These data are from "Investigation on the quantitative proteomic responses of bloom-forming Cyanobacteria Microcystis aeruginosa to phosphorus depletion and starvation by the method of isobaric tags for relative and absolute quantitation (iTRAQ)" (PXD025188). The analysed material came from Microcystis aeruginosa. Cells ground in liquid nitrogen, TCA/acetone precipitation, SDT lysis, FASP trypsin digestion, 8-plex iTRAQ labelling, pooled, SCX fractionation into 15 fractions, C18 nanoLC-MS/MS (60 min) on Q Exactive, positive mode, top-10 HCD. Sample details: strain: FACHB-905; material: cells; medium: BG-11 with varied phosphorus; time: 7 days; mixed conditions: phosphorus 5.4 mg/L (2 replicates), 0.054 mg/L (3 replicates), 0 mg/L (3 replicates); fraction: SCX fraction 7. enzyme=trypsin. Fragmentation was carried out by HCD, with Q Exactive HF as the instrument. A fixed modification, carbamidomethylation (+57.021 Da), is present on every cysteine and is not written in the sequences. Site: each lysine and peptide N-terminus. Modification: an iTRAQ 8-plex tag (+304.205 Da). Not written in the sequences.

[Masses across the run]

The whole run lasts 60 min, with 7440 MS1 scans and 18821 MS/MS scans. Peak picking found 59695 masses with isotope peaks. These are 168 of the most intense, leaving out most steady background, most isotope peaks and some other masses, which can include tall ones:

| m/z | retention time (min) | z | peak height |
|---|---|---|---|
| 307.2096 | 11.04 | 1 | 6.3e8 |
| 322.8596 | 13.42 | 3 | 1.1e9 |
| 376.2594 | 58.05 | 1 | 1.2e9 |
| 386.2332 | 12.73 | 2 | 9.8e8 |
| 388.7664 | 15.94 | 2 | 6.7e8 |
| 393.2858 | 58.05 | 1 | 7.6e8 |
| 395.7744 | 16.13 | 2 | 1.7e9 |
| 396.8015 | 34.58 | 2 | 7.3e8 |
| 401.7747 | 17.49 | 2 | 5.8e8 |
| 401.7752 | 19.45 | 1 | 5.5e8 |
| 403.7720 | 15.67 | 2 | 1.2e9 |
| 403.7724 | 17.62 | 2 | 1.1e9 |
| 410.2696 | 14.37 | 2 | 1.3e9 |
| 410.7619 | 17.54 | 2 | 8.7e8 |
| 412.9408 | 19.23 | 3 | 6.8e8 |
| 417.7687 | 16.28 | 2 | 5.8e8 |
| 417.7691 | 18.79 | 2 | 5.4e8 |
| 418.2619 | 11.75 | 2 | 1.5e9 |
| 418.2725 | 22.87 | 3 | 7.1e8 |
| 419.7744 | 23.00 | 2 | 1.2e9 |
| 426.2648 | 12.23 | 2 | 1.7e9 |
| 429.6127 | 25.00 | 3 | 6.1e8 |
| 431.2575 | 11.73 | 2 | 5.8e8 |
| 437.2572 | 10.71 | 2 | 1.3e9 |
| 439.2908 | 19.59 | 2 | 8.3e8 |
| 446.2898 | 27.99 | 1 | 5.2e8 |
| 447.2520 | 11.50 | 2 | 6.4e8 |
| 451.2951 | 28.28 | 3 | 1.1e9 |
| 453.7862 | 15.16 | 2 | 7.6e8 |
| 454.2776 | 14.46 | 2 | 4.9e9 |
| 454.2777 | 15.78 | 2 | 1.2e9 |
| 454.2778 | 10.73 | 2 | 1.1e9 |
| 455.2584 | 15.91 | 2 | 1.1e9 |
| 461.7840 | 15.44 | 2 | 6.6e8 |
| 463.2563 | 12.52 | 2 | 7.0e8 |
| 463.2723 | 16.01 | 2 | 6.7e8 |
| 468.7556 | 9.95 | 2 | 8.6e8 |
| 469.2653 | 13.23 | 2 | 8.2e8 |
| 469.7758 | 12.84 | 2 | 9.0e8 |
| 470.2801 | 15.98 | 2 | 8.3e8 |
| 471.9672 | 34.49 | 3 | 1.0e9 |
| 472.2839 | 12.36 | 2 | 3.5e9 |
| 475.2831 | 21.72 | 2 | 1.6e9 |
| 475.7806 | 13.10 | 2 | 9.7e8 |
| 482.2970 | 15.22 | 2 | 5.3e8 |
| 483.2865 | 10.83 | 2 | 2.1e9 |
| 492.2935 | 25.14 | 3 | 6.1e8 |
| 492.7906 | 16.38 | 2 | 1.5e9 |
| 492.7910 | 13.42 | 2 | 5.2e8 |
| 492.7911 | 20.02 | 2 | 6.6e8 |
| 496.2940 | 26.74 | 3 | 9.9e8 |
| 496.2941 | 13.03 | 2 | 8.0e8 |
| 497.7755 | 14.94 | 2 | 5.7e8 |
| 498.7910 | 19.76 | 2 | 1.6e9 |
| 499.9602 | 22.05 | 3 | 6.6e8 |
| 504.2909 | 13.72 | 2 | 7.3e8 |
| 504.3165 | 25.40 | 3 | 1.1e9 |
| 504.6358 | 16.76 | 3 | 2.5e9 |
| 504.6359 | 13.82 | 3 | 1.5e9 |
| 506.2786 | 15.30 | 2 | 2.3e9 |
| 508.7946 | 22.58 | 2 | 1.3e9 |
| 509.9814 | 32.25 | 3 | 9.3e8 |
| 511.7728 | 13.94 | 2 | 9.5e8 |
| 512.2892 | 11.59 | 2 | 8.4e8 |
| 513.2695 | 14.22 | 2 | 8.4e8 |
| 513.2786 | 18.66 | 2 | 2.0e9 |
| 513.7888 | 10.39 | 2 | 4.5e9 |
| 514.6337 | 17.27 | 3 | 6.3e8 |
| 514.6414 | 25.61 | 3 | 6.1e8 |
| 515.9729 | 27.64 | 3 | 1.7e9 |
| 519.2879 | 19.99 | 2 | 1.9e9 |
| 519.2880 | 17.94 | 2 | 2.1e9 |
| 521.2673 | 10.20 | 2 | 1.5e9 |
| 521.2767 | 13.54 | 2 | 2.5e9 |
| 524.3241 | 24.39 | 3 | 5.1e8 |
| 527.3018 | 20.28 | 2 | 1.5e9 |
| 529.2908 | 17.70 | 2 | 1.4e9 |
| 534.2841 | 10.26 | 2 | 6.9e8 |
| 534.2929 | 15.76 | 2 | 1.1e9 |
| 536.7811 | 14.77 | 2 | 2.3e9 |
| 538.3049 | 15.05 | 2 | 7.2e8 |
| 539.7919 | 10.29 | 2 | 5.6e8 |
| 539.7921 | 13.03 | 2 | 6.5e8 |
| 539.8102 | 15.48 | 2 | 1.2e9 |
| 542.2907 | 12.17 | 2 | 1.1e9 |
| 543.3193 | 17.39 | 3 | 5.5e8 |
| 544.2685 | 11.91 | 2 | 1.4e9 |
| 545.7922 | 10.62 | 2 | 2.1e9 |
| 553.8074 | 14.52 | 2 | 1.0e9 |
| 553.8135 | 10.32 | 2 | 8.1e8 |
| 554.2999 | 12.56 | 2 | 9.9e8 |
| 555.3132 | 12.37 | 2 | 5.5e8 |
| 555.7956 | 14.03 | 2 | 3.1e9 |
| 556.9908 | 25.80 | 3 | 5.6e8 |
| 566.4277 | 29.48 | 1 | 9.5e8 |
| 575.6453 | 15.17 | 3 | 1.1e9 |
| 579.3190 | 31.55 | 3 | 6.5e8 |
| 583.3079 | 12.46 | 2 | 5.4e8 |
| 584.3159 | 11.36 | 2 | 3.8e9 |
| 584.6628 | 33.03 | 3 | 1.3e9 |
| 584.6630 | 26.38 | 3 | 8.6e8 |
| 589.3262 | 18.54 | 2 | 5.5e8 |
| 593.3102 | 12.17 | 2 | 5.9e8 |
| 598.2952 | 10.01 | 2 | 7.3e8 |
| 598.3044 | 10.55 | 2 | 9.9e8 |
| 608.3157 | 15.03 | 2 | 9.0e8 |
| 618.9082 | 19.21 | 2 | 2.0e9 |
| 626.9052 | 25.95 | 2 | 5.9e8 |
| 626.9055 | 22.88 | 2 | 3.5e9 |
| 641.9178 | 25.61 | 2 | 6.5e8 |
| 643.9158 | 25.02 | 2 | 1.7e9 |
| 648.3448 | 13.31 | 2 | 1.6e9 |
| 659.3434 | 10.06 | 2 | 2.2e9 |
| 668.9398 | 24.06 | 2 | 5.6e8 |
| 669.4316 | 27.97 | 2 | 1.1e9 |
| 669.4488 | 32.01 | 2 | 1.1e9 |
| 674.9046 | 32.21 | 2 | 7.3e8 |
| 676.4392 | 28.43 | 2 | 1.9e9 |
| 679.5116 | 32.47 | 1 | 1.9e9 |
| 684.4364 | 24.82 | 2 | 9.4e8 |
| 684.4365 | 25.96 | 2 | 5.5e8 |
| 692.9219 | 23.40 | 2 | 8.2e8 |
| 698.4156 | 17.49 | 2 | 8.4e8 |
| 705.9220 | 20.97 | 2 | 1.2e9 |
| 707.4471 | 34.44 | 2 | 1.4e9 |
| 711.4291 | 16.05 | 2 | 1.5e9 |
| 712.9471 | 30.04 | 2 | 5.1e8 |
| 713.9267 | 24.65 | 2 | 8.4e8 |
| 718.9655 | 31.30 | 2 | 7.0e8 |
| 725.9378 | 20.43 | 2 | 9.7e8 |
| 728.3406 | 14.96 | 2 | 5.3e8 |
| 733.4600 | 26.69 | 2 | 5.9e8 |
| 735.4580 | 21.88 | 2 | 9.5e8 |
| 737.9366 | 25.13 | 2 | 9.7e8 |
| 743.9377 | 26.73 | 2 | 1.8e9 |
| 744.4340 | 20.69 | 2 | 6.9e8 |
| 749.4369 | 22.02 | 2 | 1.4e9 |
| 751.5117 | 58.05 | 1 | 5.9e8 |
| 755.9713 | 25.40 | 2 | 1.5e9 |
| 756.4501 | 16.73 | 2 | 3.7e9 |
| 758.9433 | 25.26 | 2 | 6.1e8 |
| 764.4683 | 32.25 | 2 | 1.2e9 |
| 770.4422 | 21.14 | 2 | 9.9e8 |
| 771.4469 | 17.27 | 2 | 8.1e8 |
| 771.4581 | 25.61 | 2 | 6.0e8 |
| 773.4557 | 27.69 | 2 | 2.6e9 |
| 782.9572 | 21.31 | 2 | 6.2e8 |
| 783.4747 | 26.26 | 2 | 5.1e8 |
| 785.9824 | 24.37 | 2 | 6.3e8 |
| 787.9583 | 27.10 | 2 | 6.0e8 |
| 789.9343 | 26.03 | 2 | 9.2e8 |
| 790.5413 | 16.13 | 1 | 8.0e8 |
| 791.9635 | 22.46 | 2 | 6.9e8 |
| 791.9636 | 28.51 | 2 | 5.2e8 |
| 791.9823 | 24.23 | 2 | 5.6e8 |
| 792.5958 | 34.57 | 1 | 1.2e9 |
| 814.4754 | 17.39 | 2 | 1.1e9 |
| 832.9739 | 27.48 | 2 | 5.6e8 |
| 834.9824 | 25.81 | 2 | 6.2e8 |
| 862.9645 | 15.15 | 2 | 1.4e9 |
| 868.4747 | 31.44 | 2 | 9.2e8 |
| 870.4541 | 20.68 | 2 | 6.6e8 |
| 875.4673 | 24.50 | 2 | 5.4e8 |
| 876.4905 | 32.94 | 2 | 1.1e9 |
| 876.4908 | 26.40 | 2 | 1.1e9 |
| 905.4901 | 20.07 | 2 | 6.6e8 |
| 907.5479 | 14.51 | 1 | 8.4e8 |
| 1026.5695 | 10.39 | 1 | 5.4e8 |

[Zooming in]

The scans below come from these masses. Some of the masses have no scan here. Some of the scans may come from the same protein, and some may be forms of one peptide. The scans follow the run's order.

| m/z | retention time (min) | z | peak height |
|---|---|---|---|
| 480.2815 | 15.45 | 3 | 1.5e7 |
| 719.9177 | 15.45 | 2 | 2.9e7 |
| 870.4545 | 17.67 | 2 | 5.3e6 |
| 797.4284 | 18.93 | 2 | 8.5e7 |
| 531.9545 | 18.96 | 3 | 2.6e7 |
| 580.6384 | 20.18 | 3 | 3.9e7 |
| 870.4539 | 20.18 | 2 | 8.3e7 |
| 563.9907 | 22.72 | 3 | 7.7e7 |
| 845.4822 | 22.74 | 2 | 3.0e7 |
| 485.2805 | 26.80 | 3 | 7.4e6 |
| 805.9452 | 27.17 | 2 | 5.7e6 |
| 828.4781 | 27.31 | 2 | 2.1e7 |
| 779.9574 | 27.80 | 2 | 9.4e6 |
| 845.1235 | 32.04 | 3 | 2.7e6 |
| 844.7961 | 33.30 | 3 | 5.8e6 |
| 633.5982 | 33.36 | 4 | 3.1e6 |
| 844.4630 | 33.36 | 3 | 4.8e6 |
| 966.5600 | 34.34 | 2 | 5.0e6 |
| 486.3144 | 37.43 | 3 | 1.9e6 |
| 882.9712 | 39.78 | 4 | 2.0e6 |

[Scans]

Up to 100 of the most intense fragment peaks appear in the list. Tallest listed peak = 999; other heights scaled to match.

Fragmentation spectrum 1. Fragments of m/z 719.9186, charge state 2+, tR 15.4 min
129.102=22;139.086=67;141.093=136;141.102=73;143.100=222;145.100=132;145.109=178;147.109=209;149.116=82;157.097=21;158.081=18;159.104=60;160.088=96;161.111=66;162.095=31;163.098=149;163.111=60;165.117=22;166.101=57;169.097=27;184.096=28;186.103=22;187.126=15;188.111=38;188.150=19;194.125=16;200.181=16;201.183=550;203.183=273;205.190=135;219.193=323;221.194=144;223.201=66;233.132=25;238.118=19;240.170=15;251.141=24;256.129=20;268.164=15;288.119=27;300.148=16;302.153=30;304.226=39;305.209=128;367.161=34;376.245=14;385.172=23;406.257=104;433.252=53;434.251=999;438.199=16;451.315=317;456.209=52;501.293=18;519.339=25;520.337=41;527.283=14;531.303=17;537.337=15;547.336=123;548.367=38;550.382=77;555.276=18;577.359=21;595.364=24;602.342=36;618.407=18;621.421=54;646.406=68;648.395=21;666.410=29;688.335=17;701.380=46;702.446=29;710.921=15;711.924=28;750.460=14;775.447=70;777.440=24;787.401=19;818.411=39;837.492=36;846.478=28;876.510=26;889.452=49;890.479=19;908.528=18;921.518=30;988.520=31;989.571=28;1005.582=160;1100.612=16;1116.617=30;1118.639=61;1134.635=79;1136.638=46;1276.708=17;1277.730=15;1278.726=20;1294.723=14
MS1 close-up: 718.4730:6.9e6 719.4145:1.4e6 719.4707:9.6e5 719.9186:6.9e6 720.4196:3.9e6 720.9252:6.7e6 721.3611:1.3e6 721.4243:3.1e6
Top candidate: EPASEAVK
Probability: 99%
Fragment ions: 434.251: b1, 451.315: y1, 1005.582: y7, 305.209: tag ion, 406.257: a1, 550.382: y2, 621.421: y3, 456.209: int PASEA, 889.452: b6, 818.411: b5, 837.492: y5, 602.342: b3, 988.520: b7, 288.119: int ASE, 385.172: int PASE, 256.129: int PAS, 238.118: int PAS-H2O, 555.276: int PASEAV, 908.528: y6, 531.303: b2, 750.460: y4

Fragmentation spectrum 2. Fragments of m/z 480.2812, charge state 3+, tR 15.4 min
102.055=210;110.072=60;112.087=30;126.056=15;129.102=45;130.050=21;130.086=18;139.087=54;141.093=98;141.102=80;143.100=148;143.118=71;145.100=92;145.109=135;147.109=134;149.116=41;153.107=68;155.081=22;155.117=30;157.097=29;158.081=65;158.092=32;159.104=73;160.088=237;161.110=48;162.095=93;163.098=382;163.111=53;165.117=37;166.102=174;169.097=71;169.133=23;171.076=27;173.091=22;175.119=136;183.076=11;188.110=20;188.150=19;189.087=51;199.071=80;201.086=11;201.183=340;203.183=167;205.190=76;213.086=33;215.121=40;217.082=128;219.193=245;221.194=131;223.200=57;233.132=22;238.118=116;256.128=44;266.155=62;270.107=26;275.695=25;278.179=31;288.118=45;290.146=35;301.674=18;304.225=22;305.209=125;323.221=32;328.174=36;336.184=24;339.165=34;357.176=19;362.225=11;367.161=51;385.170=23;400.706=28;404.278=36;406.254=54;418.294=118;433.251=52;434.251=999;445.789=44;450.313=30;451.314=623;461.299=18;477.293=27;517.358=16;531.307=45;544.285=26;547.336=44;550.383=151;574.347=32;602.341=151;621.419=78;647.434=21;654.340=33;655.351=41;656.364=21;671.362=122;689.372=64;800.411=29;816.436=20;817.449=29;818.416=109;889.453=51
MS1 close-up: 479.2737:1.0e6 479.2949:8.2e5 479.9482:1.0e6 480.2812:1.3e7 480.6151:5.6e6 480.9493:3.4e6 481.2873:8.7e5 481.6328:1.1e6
The same neutral mass as scan 1, in a different charge state and at about the same time. The peaks in common include that scan's b1, b2, b3, b5, b6, y1, y2 and y3.
Top candidate: EPASEAVK
Probability: 99%
Fragment ions: 434.251: b1, 451.314: y1, 102.055: imm E, 602.341: b3, 550.383: y2, 305.209: tag ion, 671.362: b4-H2O, 238.118: int PAS-H2O, 818.416: b5, 621.419: y3, 689.372: b4, 406.254: a1, 889.453: b6, 531.307: b2, 288.118: int ASE, 256.128: int PAS, 574.347: a3, 800.411: b5-H2O, 270.107: int ASE-H2O, 275.695: y2²⁺, 385.170: int PASE

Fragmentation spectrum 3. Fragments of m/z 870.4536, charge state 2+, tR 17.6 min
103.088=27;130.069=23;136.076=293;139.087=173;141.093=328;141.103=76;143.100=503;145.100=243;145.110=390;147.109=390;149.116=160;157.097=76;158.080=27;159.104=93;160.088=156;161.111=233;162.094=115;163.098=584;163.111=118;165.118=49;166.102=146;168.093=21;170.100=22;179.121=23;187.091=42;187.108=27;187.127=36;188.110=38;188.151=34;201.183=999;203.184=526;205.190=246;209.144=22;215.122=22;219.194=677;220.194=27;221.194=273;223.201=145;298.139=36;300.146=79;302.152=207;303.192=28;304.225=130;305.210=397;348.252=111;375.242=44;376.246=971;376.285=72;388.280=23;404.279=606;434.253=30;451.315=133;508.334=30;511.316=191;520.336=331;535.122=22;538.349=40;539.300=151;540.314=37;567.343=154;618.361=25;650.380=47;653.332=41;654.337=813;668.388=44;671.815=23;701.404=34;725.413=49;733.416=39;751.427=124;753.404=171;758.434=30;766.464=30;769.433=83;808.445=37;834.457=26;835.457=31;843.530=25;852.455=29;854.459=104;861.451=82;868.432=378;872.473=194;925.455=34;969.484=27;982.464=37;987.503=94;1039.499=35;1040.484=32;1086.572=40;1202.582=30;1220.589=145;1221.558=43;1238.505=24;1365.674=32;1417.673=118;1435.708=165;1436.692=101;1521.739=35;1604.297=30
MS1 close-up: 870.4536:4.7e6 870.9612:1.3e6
Top candidate: AYDVDGGGYSK
Probability: 99%
Fragment ions: 376.246: b1, 654.337: b3, 305.210: tag ion, 868.432: b5, 520.336: y2-H2O, 136.076: imm Y, 872.473: y6, 511.316: a2, 753.404: b4, 451.315: y1, 348.252: a1, 854.459: y6-H2O, 987.503: y7, 861.451: parent-H2O²⁺, 725.413: a4, 538.349: y2, 1086.572: y8, 982.464: b7, 1039.499: b8, 925.455: b6, 701.404: y3, 758.434: y4, 969.484: y7-H2O

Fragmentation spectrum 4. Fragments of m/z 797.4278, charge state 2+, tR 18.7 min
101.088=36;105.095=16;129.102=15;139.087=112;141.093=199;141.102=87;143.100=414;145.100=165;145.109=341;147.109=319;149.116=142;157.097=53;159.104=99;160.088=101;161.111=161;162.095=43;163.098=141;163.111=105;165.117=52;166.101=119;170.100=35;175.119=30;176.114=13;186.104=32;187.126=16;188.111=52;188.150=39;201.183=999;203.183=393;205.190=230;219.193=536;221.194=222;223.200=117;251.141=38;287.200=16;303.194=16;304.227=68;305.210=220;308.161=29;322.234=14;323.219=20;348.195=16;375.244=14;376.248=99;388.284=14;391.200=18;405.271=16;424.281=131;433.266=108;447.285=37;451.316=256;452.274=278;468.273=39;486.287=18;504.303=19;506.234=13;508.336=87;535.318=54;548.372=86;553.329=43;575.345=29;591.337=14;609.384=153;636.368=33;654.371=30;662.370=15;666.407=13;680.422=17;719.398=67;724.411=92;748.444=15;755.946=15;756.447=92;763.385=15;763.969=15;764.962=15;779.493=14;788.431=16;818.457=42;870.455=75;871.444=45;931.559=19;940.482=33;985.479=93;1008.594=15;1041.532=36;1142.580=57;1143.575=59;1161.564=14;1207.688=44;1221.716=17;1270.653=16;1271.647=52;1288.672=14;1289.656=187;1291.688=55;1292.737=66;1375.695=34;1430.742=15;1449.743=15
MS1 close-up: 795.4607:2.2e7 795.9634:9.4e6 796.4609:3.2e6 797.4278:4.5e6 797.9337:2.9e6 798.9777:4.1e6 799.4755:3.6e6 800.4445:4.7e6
Top candidate: FTTTDDTGK
Probability: 99%
Fragment ions: 452.274: b1, 451.316: y1, 305.210: tag ion, 609.384: y3, 424.281: a1, 985.479: b6, 724.411: y4, 508.336: y2, 870.455: b5, 1143.575: y8+i, 1142.580: y8, 535.318: b2-H2O, 553.329: b2, 1041.532: y7, 940.482: y6, 636.368: b3-H2O, 654.371: b3, 788.431: parent-H2O²⁺

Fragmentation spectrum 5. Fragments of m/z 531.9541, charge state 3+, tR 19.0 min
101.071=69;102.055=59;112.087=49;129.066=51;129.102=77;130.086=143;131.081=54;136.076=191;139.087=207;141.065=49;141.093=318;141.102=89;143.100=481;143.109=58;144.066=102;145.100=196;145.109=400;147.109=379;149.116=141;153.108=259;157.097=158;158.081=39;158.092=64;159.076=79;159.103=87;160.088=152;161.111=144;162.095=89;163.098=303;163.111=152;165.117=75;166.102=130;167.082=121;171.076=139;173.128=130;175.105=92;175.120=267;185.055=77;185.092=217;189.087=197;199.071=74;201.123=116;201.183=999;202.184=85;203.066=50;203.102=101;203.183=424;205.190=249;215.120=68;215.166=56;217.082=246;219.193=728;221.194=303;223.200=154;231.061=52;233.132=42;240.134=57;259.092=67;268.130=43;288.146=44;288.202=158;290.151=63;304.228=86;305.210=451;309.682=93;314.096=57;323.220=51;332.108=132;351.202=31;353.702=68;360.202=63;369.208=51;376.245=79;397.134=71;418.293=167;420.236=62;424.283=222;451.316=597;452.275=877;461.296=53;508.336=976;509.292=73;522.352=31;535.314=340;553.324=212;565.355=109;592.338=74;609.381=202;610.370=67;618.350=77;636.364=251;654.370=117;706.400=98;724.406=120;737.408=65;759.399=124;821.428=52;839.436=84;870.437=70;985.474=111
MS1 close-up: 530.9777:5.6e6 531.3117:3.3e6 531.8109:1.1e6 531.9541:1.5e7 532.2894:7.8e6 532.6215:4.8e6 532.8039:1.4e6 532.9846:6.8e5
Same neutral mass as scan 4, at another charge and at about the same time. Shared peaks include that scan's b2, b3, b5, b6, y1, y2, y3 and y4.
Top candidate: FTTTDDTGK
Probability: 99%
Fragment ions: 508.336: y2, 452.275: b1, 451.316: y1, 305.210: tag ion, 535.314: b2-H2O, 636.364: b3-H2O, 424.283: a1, 553.324: b2, 609.381: y3, 332.108: int TDD, 724.406: y4, 654.370: b3, 985.474: b6, 706.400: y4-H2O, 839.436: y5, 870.437: b5, 353.702: y4-H2O²⁺, 737.408: b4-H2O, 314.096: int TDD-H2O, 821.428: y5-H2O

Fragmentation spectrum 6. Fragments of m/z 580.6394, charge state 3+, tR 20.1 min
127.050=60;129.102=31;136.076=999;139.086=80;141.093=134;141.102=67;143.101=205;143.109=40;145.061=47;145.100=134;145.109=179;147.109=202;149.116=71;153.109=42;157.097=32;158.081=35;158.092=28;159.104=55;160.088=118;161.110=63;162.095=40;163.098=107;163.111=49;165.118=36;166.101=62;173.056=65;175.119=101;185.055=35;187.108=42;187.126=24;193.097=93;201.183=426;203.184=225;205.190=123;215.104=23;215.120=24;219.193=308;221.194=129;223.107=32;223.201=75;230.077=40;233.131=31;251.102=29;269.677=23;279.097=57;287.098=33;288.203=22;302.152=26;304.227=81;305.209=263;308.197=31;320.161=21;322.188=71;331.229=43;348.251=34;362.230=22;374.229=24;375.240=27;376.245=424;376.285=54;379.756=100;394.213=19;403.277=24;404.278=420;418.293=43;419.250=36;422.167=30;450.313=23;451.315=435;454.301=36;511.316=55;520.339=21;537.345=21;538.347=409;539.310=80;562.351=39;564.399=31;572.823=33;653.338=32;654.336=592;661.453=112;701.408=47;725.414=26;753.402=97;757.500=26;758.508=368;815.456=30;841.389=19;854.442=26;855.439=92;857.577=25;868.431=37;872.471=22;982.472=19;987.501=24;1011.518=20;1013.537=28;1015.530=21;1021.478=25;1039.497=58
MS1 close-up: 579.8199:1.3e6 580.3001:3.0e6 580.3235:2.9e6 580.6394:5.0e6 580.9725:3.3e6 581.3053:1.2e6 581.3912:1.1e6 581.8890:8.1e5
Same neutral mass as scan 3, in a different charge state, but 3 min later. Shared peaks include that scan's b5, b7, b8, y1, y2, y3, y6 and y7.
Top candidate: AYDVDGGGYSK
Probability: 99%
Fragment ions: 136.076: imm Y, 654.336: b3, 451.315: y1, 376.245: b1, 538.347: y2, 305.209: tag ion, 753.402: b4, 855.439: y6-NH3, 539.310: b2, 1039.497: b8, 511.316: a2, 701.408: y3, 230.077: int DGG, 868.431: b5, 348.251: a1, 287.098: int DGGG, 815.456: y5, 725.414: a4, 1021.478: b8-H2O, 987.501: y7, 269.677: y2²⁺, 872.471: y6, 520.339: y2-H2O, 982.472: b7

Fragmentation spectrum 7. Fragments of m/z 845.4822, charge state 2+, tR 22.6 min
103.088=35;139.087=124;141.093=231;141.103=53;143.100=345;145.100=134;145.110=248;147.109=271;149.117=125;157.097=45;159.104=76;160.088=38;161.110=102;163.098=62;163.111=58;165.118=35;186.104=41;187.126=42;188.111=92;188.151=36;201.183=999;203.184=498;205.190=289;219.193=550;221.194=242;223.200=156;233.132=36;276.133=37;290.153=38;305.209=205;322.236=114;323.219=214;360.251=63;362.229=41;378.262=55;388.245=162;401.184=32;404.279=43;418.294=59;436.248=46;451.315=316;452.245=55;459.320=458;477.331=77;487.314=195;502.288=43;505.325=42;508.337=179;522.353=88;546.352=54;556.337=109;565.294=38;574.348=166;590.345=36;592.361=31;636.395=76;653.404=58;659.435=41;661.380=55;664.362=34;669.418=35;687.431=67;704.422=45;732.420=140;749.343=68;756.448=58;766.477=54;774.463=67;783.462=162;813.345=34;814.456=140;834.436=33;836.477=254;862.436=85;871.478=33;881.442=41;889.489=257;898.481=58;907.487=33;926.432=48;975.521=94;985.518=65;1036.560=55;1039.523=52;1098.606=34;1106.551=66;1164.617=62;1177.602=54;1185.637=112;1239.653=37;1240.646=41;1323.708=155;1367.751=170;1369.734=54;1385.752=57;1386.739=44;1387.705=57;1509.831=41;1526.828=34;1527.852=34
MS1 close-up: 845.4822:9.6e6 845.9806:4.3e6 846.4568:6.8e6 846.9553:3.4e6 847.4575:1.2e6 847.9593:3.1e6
Top candidate: TVSLSDFQGK
Probability: 99%
Fragment ions: 451.315: y1, 889.489: b6-H2O, 836.477: parent-H2O²⁺, 305.209: tag ion, 487.314: b2-H2O, 508.337: y2, 574.348: b3-H2O, 783.462: y4, 1185.637: y8, 477.331: a2, 636.395: y3, 774.463: b5-H2O, 687.431: b4-H2O, 985.518: y6, 1164.617: b8-H2O, 898.481: y5, 1036.560: b7-H2O, 378.262: a1, 505.325: b2, 1240.646: b9+i, 1239.653: b9, 1098.606: y7, 907.487: b6, 592.361: b3

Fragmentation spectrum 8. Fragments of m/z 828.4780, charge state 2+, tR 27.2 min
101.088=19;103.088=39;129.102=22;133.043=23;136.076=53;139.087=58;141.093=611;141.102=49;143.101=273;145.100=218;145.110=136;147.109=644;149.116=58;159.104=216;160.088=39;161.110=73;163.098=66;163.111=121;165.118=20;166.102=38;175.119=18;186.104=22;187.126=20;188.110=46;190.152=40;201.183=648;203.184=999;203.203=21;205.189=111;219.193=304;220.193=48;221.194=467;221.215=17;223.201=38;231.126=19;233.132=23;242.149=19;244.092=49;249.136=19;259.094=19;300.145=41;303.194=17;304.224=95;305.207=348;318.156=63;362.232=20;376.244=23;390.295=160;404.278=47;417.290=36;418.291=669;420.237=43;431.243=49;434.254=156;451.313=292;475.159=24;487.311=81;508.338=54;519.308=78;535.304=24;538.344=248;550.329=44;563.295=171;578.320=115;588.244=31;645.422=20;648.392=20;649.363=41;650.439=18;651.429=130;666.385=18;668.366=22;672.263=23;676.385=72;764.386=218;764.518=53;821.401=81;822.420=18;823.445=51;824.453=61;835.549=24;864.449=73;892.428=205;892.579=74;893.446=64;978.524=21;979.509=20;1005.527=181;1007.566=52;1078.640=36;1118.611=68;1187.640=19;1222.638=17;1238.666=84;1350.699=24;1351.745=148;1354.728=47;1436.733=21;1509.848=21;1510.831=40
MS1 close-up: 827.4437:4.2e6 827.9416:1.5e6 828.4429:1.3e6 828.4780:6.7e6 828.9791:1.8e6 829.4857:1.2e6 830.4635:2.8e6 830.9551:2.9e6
Top candidate: unassigned

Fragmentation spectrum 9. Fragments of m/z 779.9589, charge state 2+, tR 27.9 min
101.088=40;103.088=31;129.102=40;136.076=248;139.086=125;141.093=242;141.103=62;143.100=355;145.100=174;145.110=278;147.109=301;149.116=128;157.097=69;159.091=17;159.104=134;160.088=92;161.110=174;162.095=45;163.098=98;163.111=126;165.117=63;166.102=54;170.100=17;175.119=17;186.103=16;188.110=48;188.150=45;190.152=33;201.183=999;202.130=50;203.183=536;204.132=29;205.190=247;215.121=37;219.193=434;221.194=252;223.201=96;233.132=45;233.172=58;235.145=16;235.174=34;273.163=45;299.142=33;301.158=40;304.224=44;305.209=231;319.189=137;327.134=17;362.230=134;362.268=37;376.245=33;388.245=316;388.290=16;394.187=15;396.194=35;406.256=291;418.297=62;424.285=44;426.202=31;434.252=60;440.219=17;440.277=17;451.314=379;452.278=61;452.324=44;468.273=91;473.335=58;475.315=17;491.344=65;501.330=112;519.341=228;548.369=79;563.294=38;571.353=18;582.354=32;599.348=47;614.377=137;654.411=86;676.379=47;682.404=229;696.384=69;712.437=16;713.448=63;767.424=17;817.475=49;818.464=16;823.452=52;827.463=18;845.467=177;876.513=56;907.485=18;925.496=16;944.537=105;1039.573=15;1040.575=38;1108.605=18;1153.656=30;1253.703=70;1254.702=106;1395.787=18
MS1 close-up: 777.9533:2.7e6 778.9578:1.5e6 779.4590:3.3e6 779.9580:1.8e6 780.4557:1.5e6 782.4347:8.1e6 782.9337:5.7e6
Top candidate: TLYYVYK selected as M+1
Probability: 99%
Fragment ions: 451.314: y1, 406.256: b1, 136.076: imm Y, 305.209: tag ion, 682.404: b3, 519.341: b2, 845.467: b4, 614.377: y2, 501.330: b2-H2O, 944.537: b5, 654.411: a3, 491.344: a2, 713.448: y3, 876.513: y4, 817.475: a4, 1040.575: y5+i, 426.202: int YYV, 827.463: b4-H2O, 440.219: int LYY, 1039.573: y5

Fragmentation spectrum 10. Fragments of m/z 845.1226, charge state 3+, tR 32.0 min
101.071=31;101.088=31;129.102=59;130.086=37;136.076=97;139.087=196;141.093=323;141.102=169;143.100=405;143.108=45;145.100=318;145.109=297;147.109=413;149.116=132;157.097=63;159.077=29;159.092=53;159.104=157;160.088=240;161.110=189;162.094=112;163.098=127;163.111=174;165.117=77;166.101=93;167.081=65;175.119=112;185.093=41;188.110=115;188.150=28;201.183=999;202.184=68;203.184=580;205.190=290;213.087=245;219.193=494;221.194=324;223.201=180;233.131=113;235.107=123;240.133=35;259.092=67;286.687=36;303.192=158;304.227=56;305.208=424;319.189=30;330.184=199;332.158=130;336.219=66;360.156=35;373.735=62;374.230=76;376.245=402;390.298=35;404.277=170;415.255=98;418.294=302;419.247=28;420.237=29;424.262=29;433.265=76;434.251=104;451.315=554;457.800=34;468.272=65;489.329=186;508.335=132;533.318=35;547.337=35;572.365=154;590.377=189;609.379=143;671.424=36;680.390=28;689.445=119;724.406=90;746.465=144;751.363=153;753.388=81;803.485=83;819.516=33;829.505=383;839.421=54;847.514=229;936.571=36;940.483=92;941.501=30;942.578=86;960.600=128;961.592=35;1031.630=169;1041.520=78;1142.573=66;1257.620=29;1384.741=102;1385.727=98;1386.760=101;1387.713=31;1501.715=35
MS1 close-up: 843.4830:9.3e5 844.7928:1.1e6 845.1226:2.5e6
Top candidate: ALTVGTIAPN(+0.98)FTTTDDTGK selected as M+1
Probability: 90%
Fragment ions: 451.315: y1, 305.208: tag ion, 376.245: b1, 829.505: b6-H2O, 847.514: b6, 590.377: b3, 489.329: b2, 1031.630: b8, 572.365: b3-H2O, 751.363: y11²⁺, 746.465: b5, 609.379: y3, 508.335: y2, 960.600: b7, 689.445: b4, 940.483: y6, 724.406: y4, 942.578: b7-H2O, 1041.520: y7, 1142.573: y8, 671.424: b4-H2O, 1501.715: y11, 819.516: a6

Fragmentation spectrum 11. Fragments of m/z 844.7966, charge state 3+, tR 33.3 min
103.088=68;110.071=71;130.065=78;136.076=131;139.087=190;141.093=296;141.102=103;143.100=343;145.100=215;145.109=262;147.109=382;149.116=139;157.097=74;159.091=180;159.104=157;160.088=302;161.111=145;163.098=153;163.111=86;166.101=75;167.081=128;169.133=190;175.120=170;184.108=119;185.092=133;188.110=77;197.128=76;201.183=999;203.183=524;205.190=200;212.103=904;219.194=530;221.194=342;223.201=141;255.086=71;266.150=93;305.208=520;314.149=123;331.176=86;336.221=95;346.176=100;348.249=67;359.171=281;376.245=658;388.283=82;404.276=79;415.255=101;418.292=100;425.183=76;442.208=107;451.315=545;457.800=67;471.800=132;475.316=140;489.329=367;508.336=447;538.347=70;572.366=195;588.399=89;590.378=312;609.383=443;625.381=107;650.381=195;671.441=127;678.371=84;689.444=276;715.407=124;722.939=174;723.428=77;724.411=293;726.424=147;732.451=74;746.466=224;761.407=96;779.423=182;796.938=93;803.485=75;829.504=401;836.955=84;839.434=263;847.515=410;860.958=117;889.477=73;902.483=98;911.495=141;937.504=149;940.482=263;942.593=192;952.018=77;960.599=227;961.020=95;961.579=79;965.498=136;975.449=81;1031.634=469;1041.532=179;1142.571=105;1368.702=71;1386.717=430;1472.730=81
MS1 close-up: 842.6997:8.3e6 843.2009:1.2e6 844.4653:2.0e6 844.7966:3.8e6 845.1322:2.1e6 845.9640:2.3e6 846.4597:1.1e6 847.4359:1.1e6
Top candidate: ALTVGTIAPNFTTTDDTGK selected as M+1
Probability: 90%
Lower-ranked matches: ALTVGTIAPN(+0.98)FTTTDDTGK (10%)
Fragment ions (first sequence): 376.245: b1, 451.315: y1, 305.208: tag ion, 1031.634: b8, 508.336: y2, 609.383: y3, 847.515: b6, 829.504: b6-H2O, 489.329: b2, 590.378: b3, 724.411: y4, 359.171: int PNF, 689.444: b4, 839.434: y5, 940.482: y6, 960.599: b7, 746.466: b5, 572.366: b3-H2O, 942.593: b7-H2O, 1041.532: y7, 671.441: b4-H2O, 1142.571: y8, 348.249: a1

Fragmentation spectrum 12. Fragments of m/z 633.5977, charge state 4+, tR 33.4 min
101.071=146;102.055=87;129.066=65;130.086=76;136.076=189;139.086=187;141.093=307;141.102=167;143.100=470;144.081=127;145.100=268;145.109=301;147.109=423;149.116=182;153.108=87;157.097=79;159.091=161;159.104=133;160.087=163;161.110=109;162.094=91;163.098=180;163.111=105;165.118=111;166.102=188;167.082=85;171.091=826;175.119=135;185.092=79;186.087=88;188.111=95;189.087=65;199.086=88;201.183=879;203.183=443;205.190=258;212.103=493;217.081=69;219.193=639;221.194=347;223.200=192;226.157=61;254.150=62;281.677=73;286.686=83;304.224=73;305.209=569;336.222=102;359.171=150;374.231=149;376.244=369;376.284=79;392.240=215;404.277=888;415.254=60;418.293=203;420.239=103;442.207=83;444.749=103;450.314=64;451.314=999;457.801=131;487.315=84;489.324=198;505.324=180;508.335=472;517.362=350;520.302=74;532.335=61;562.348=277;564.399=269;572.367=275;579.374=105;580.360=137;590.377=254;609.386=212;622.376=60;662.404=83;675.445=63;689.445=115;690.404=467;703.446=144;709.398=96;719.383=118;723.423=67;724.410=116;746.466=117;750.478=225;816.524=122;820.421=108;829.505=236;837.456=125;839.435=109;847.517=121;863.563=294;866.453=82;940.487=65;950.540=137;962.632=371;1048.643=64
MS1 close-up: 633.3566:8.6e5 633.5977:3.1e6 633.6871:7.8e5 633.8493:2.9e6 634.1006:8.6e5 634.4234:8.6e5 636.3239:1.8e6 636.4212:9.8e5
Against scan 4, this peptide measures about 937.52 Da heavier. The peaks in common include that scan's y1, y2, y3, y4 and y6.
Top candidate: ALTVGTIAPNFTTTDDTGK
Probability: 99%
Fragment ions: 451.314: y1, 305.209: tag ion, 508.335: y2, 376.244: b1, 572.367: b3-H2O, 590.377: b3, 829.505: b6-H2O, 609.386: y3, 847.517: b6, 746.466: b5, 724.410: y4, 689.445: b4, 839.435: y5, 940.487: y6

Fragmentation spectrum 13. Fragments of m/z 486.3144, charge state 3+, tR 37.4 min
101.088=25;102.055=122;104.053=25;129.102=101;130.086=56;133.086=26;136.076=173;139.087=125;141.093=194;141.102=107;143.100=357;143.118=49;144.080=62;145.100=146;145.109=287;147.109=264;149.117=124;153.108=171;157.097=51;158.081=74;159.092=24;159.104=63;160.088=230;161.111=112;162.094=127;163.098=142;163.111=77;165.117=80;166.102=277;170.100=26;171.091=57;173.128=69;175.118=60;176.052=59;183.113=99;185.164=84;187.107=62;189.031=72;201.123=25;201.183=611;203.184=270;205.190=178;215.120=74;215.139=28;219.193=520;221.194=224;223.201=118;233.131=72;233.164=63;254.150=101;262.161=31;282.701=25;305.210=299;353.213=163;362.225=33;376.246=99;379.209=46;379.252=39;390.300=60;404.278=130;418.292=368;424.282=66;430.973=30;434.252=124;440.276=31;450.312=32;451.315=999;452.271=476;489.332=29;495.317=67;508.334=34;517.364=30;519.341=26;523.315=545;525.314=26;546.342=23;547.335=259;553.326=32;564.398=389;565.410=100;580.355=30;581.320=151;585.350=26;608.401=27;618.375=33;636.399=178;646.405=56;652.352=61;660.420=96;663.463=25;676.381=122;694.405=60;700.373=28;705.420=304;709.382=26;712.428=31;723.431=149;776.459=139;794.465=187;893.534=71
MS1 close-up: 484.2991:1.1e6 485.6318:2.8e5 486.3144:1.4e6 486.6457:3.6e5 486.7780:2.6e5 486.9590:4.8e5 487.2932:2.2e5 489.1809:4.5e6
Top candidate: FALSAVLK
Probability: 99%
Fragment ions: 451.315: y1, 523.315: b2, 564.398: y2, 705.420: b4-H2O, 305.210: tag ion, 794.465: b5, 636.399: b3, 723.431: b4, 776.459: b5-H2O, 893.534: b6, 495.317: a2, 424.282: a1, 608.401: a3, 282.701: y2²⁺, 663.463: y3

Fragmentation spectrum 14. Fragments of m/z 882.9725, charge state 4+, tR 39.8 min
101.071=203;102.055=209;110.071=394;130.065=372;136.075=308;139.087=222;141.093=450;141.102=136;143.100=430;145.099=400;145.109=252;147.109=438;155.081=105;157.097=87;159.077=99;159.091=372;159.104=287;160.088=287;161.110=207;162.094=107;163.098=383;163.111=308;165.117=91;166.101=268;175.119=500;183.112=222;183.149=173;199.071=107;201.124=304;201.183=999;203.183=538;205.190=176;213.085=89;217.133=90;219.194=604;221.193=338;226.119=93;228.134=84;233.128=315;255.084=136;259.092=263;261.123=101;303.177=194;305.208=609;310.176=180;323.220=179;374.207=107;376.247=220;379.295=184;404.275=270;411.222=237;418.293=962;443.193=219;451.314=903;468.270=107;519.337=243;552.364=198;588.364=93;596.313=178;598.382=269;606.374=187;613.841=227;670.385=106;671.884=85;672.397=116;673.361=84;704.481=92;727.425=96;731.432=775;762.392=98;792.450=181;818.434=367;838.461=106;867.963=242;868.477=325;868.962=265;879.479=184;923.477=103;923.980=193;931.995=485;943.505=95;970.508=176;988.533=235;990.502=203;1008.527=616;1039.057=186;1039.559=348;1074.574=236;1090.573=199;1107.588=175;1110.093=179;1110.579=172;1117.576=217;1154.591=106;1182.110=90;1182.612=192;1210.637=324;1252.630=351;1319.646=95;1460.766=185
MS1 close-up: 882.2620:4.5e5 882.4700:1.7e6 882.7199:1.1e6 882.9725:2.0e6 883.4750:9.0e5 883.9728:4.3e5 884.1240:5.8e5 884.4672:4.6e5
Top candidate: ITSWSEVGGSAATIQVINRPPISGTYQSFR selected as M+2
Probability: 99%
Fragment ions: 418.293: b1, 1008.527: b6, 305.208: tag ion, 175.119: y1, 931.995: y16²⁺, 159.091: imm W, 818.434: y14²⁺, 1252.630: y11, 1039.559: y18²⁺+i, 1210.637: y23²⁺, 136.075: imm Y, 519.337: b2, 867.963: y15²⁺, 1074.574: y19²⁺, 988.533: y17²⁺, 102.055: imm E, 990.502: b6-H2O, 101.071: imm Q, 923.980: y16-NH3²⁺+i, 1182.612: y22²⁺+i, 606.374: b3, 1039.057: y18²⁺, 879.479: b5, 792.450: b4, 1110.093: y20²⁺, 1107.588: b7, 923.477: y16-NH3²⁺, 588.364: b3-H2O, 1182.110: y22²⁺

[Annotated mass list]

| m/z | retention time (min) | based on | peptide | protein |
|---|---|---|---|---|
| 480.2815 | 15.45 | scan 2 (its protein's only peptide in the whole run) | EPASEAVK | Phosphate-binding protein PstS homolog (B0JLN6) (rests on one peptide) |
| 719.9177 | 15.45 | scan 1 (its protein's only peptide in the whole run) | EPASEAVK | Phosphate-binding protein PstS homolog (B0JLN6) (rests on one peptide) |
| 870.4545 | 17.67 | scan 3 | AYDVDGGGYSK | thioredoxin-dependent peroxiredoxin (B0JK61) |
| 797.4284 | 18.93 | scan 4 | FTTTDDTGK | thioredoxin-dependent peroxiredoxin (B0JK61) |
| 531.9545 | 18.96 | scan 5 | FTTTDDTGK | thioredoxin-dependent peroxiredoxin (B0JK61) |
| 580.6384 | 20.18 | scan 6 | AYDVDGGGYSK | thioredoxin-dependent peroxiredoxin (B0JK61) |
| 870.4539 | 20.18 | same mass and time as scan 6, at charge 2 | AYDVDGGGYSK | thioredoxin-dependent peroxiredoxin (B0JK61) |
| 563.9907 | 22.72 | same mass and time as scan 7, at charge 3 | TVSLSDFQGK | thioredoxin-dependent peroxiredoxin (B0JK61) |
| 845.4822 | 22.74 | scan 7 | TVSLSDFQGK | thioredoxin-dependent peroxiredoxin (B0JK61) |
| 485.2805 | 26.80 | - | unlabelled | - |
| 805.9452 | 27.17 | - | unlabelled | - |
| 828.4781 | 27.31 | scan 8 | unlabelled | - |
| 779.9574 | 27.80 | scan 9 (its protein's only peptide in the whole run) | TLYYVYK selected as M+1 | Phosphate-binding protein PstS homolog (B0JLN6) (rests on one peptide) |
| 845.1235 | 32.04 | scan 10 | ALTVGTIAPN(+0.98)FTTTDDTGK selected as M+1 | thioredoxin-dependent peroxiredoxin (B0JK61) |
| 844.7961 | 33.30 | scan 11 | ALTVGTIAPNFTTTDDTGK selected as M+1 | thioredoxin-dependent peroxiredoxin (B0JK61) |
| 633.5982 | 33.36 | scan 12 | ALTVGTIAPNFTTTDDTGK | thioredoxin-dependent peroxiredoxin (B0JK61) |
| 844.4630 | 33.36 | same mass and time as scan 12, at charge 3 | ALTVGTIAPNFTTTDDTGK | thioredoxin-dependent peroxiredoxin (B0JK61) |
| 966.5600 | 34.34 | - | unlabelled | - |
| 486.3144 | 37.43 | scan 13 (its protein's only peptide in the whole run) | FALSAVLK | surE (rests on one peptide) |
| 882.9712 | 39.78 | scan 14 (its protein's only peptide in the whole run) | ITSWSEVGGSAATIQVINRPPISGTYQSFR selected as M+2 | Phosphate-binding protein PstS homolog (B0JLN6) (rests on one peptide) |

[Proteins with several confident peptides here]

- Scans 1, 2, 9 and 14: 3 peptides of Phosphate-binding protein PstS homolog (MAE_32380, B0JLN6). These scans cover residues 186-215 and 284-298 of its 322 residues.
- Scans 3, 4, 5, 6, 7, 10, 11 and 12: 4 peptides of thioredoxin-dependent peroxiredoxin (MAE_60930, B0JK61). These scans cover residues 2-30 and 101-111 of its 144 residues.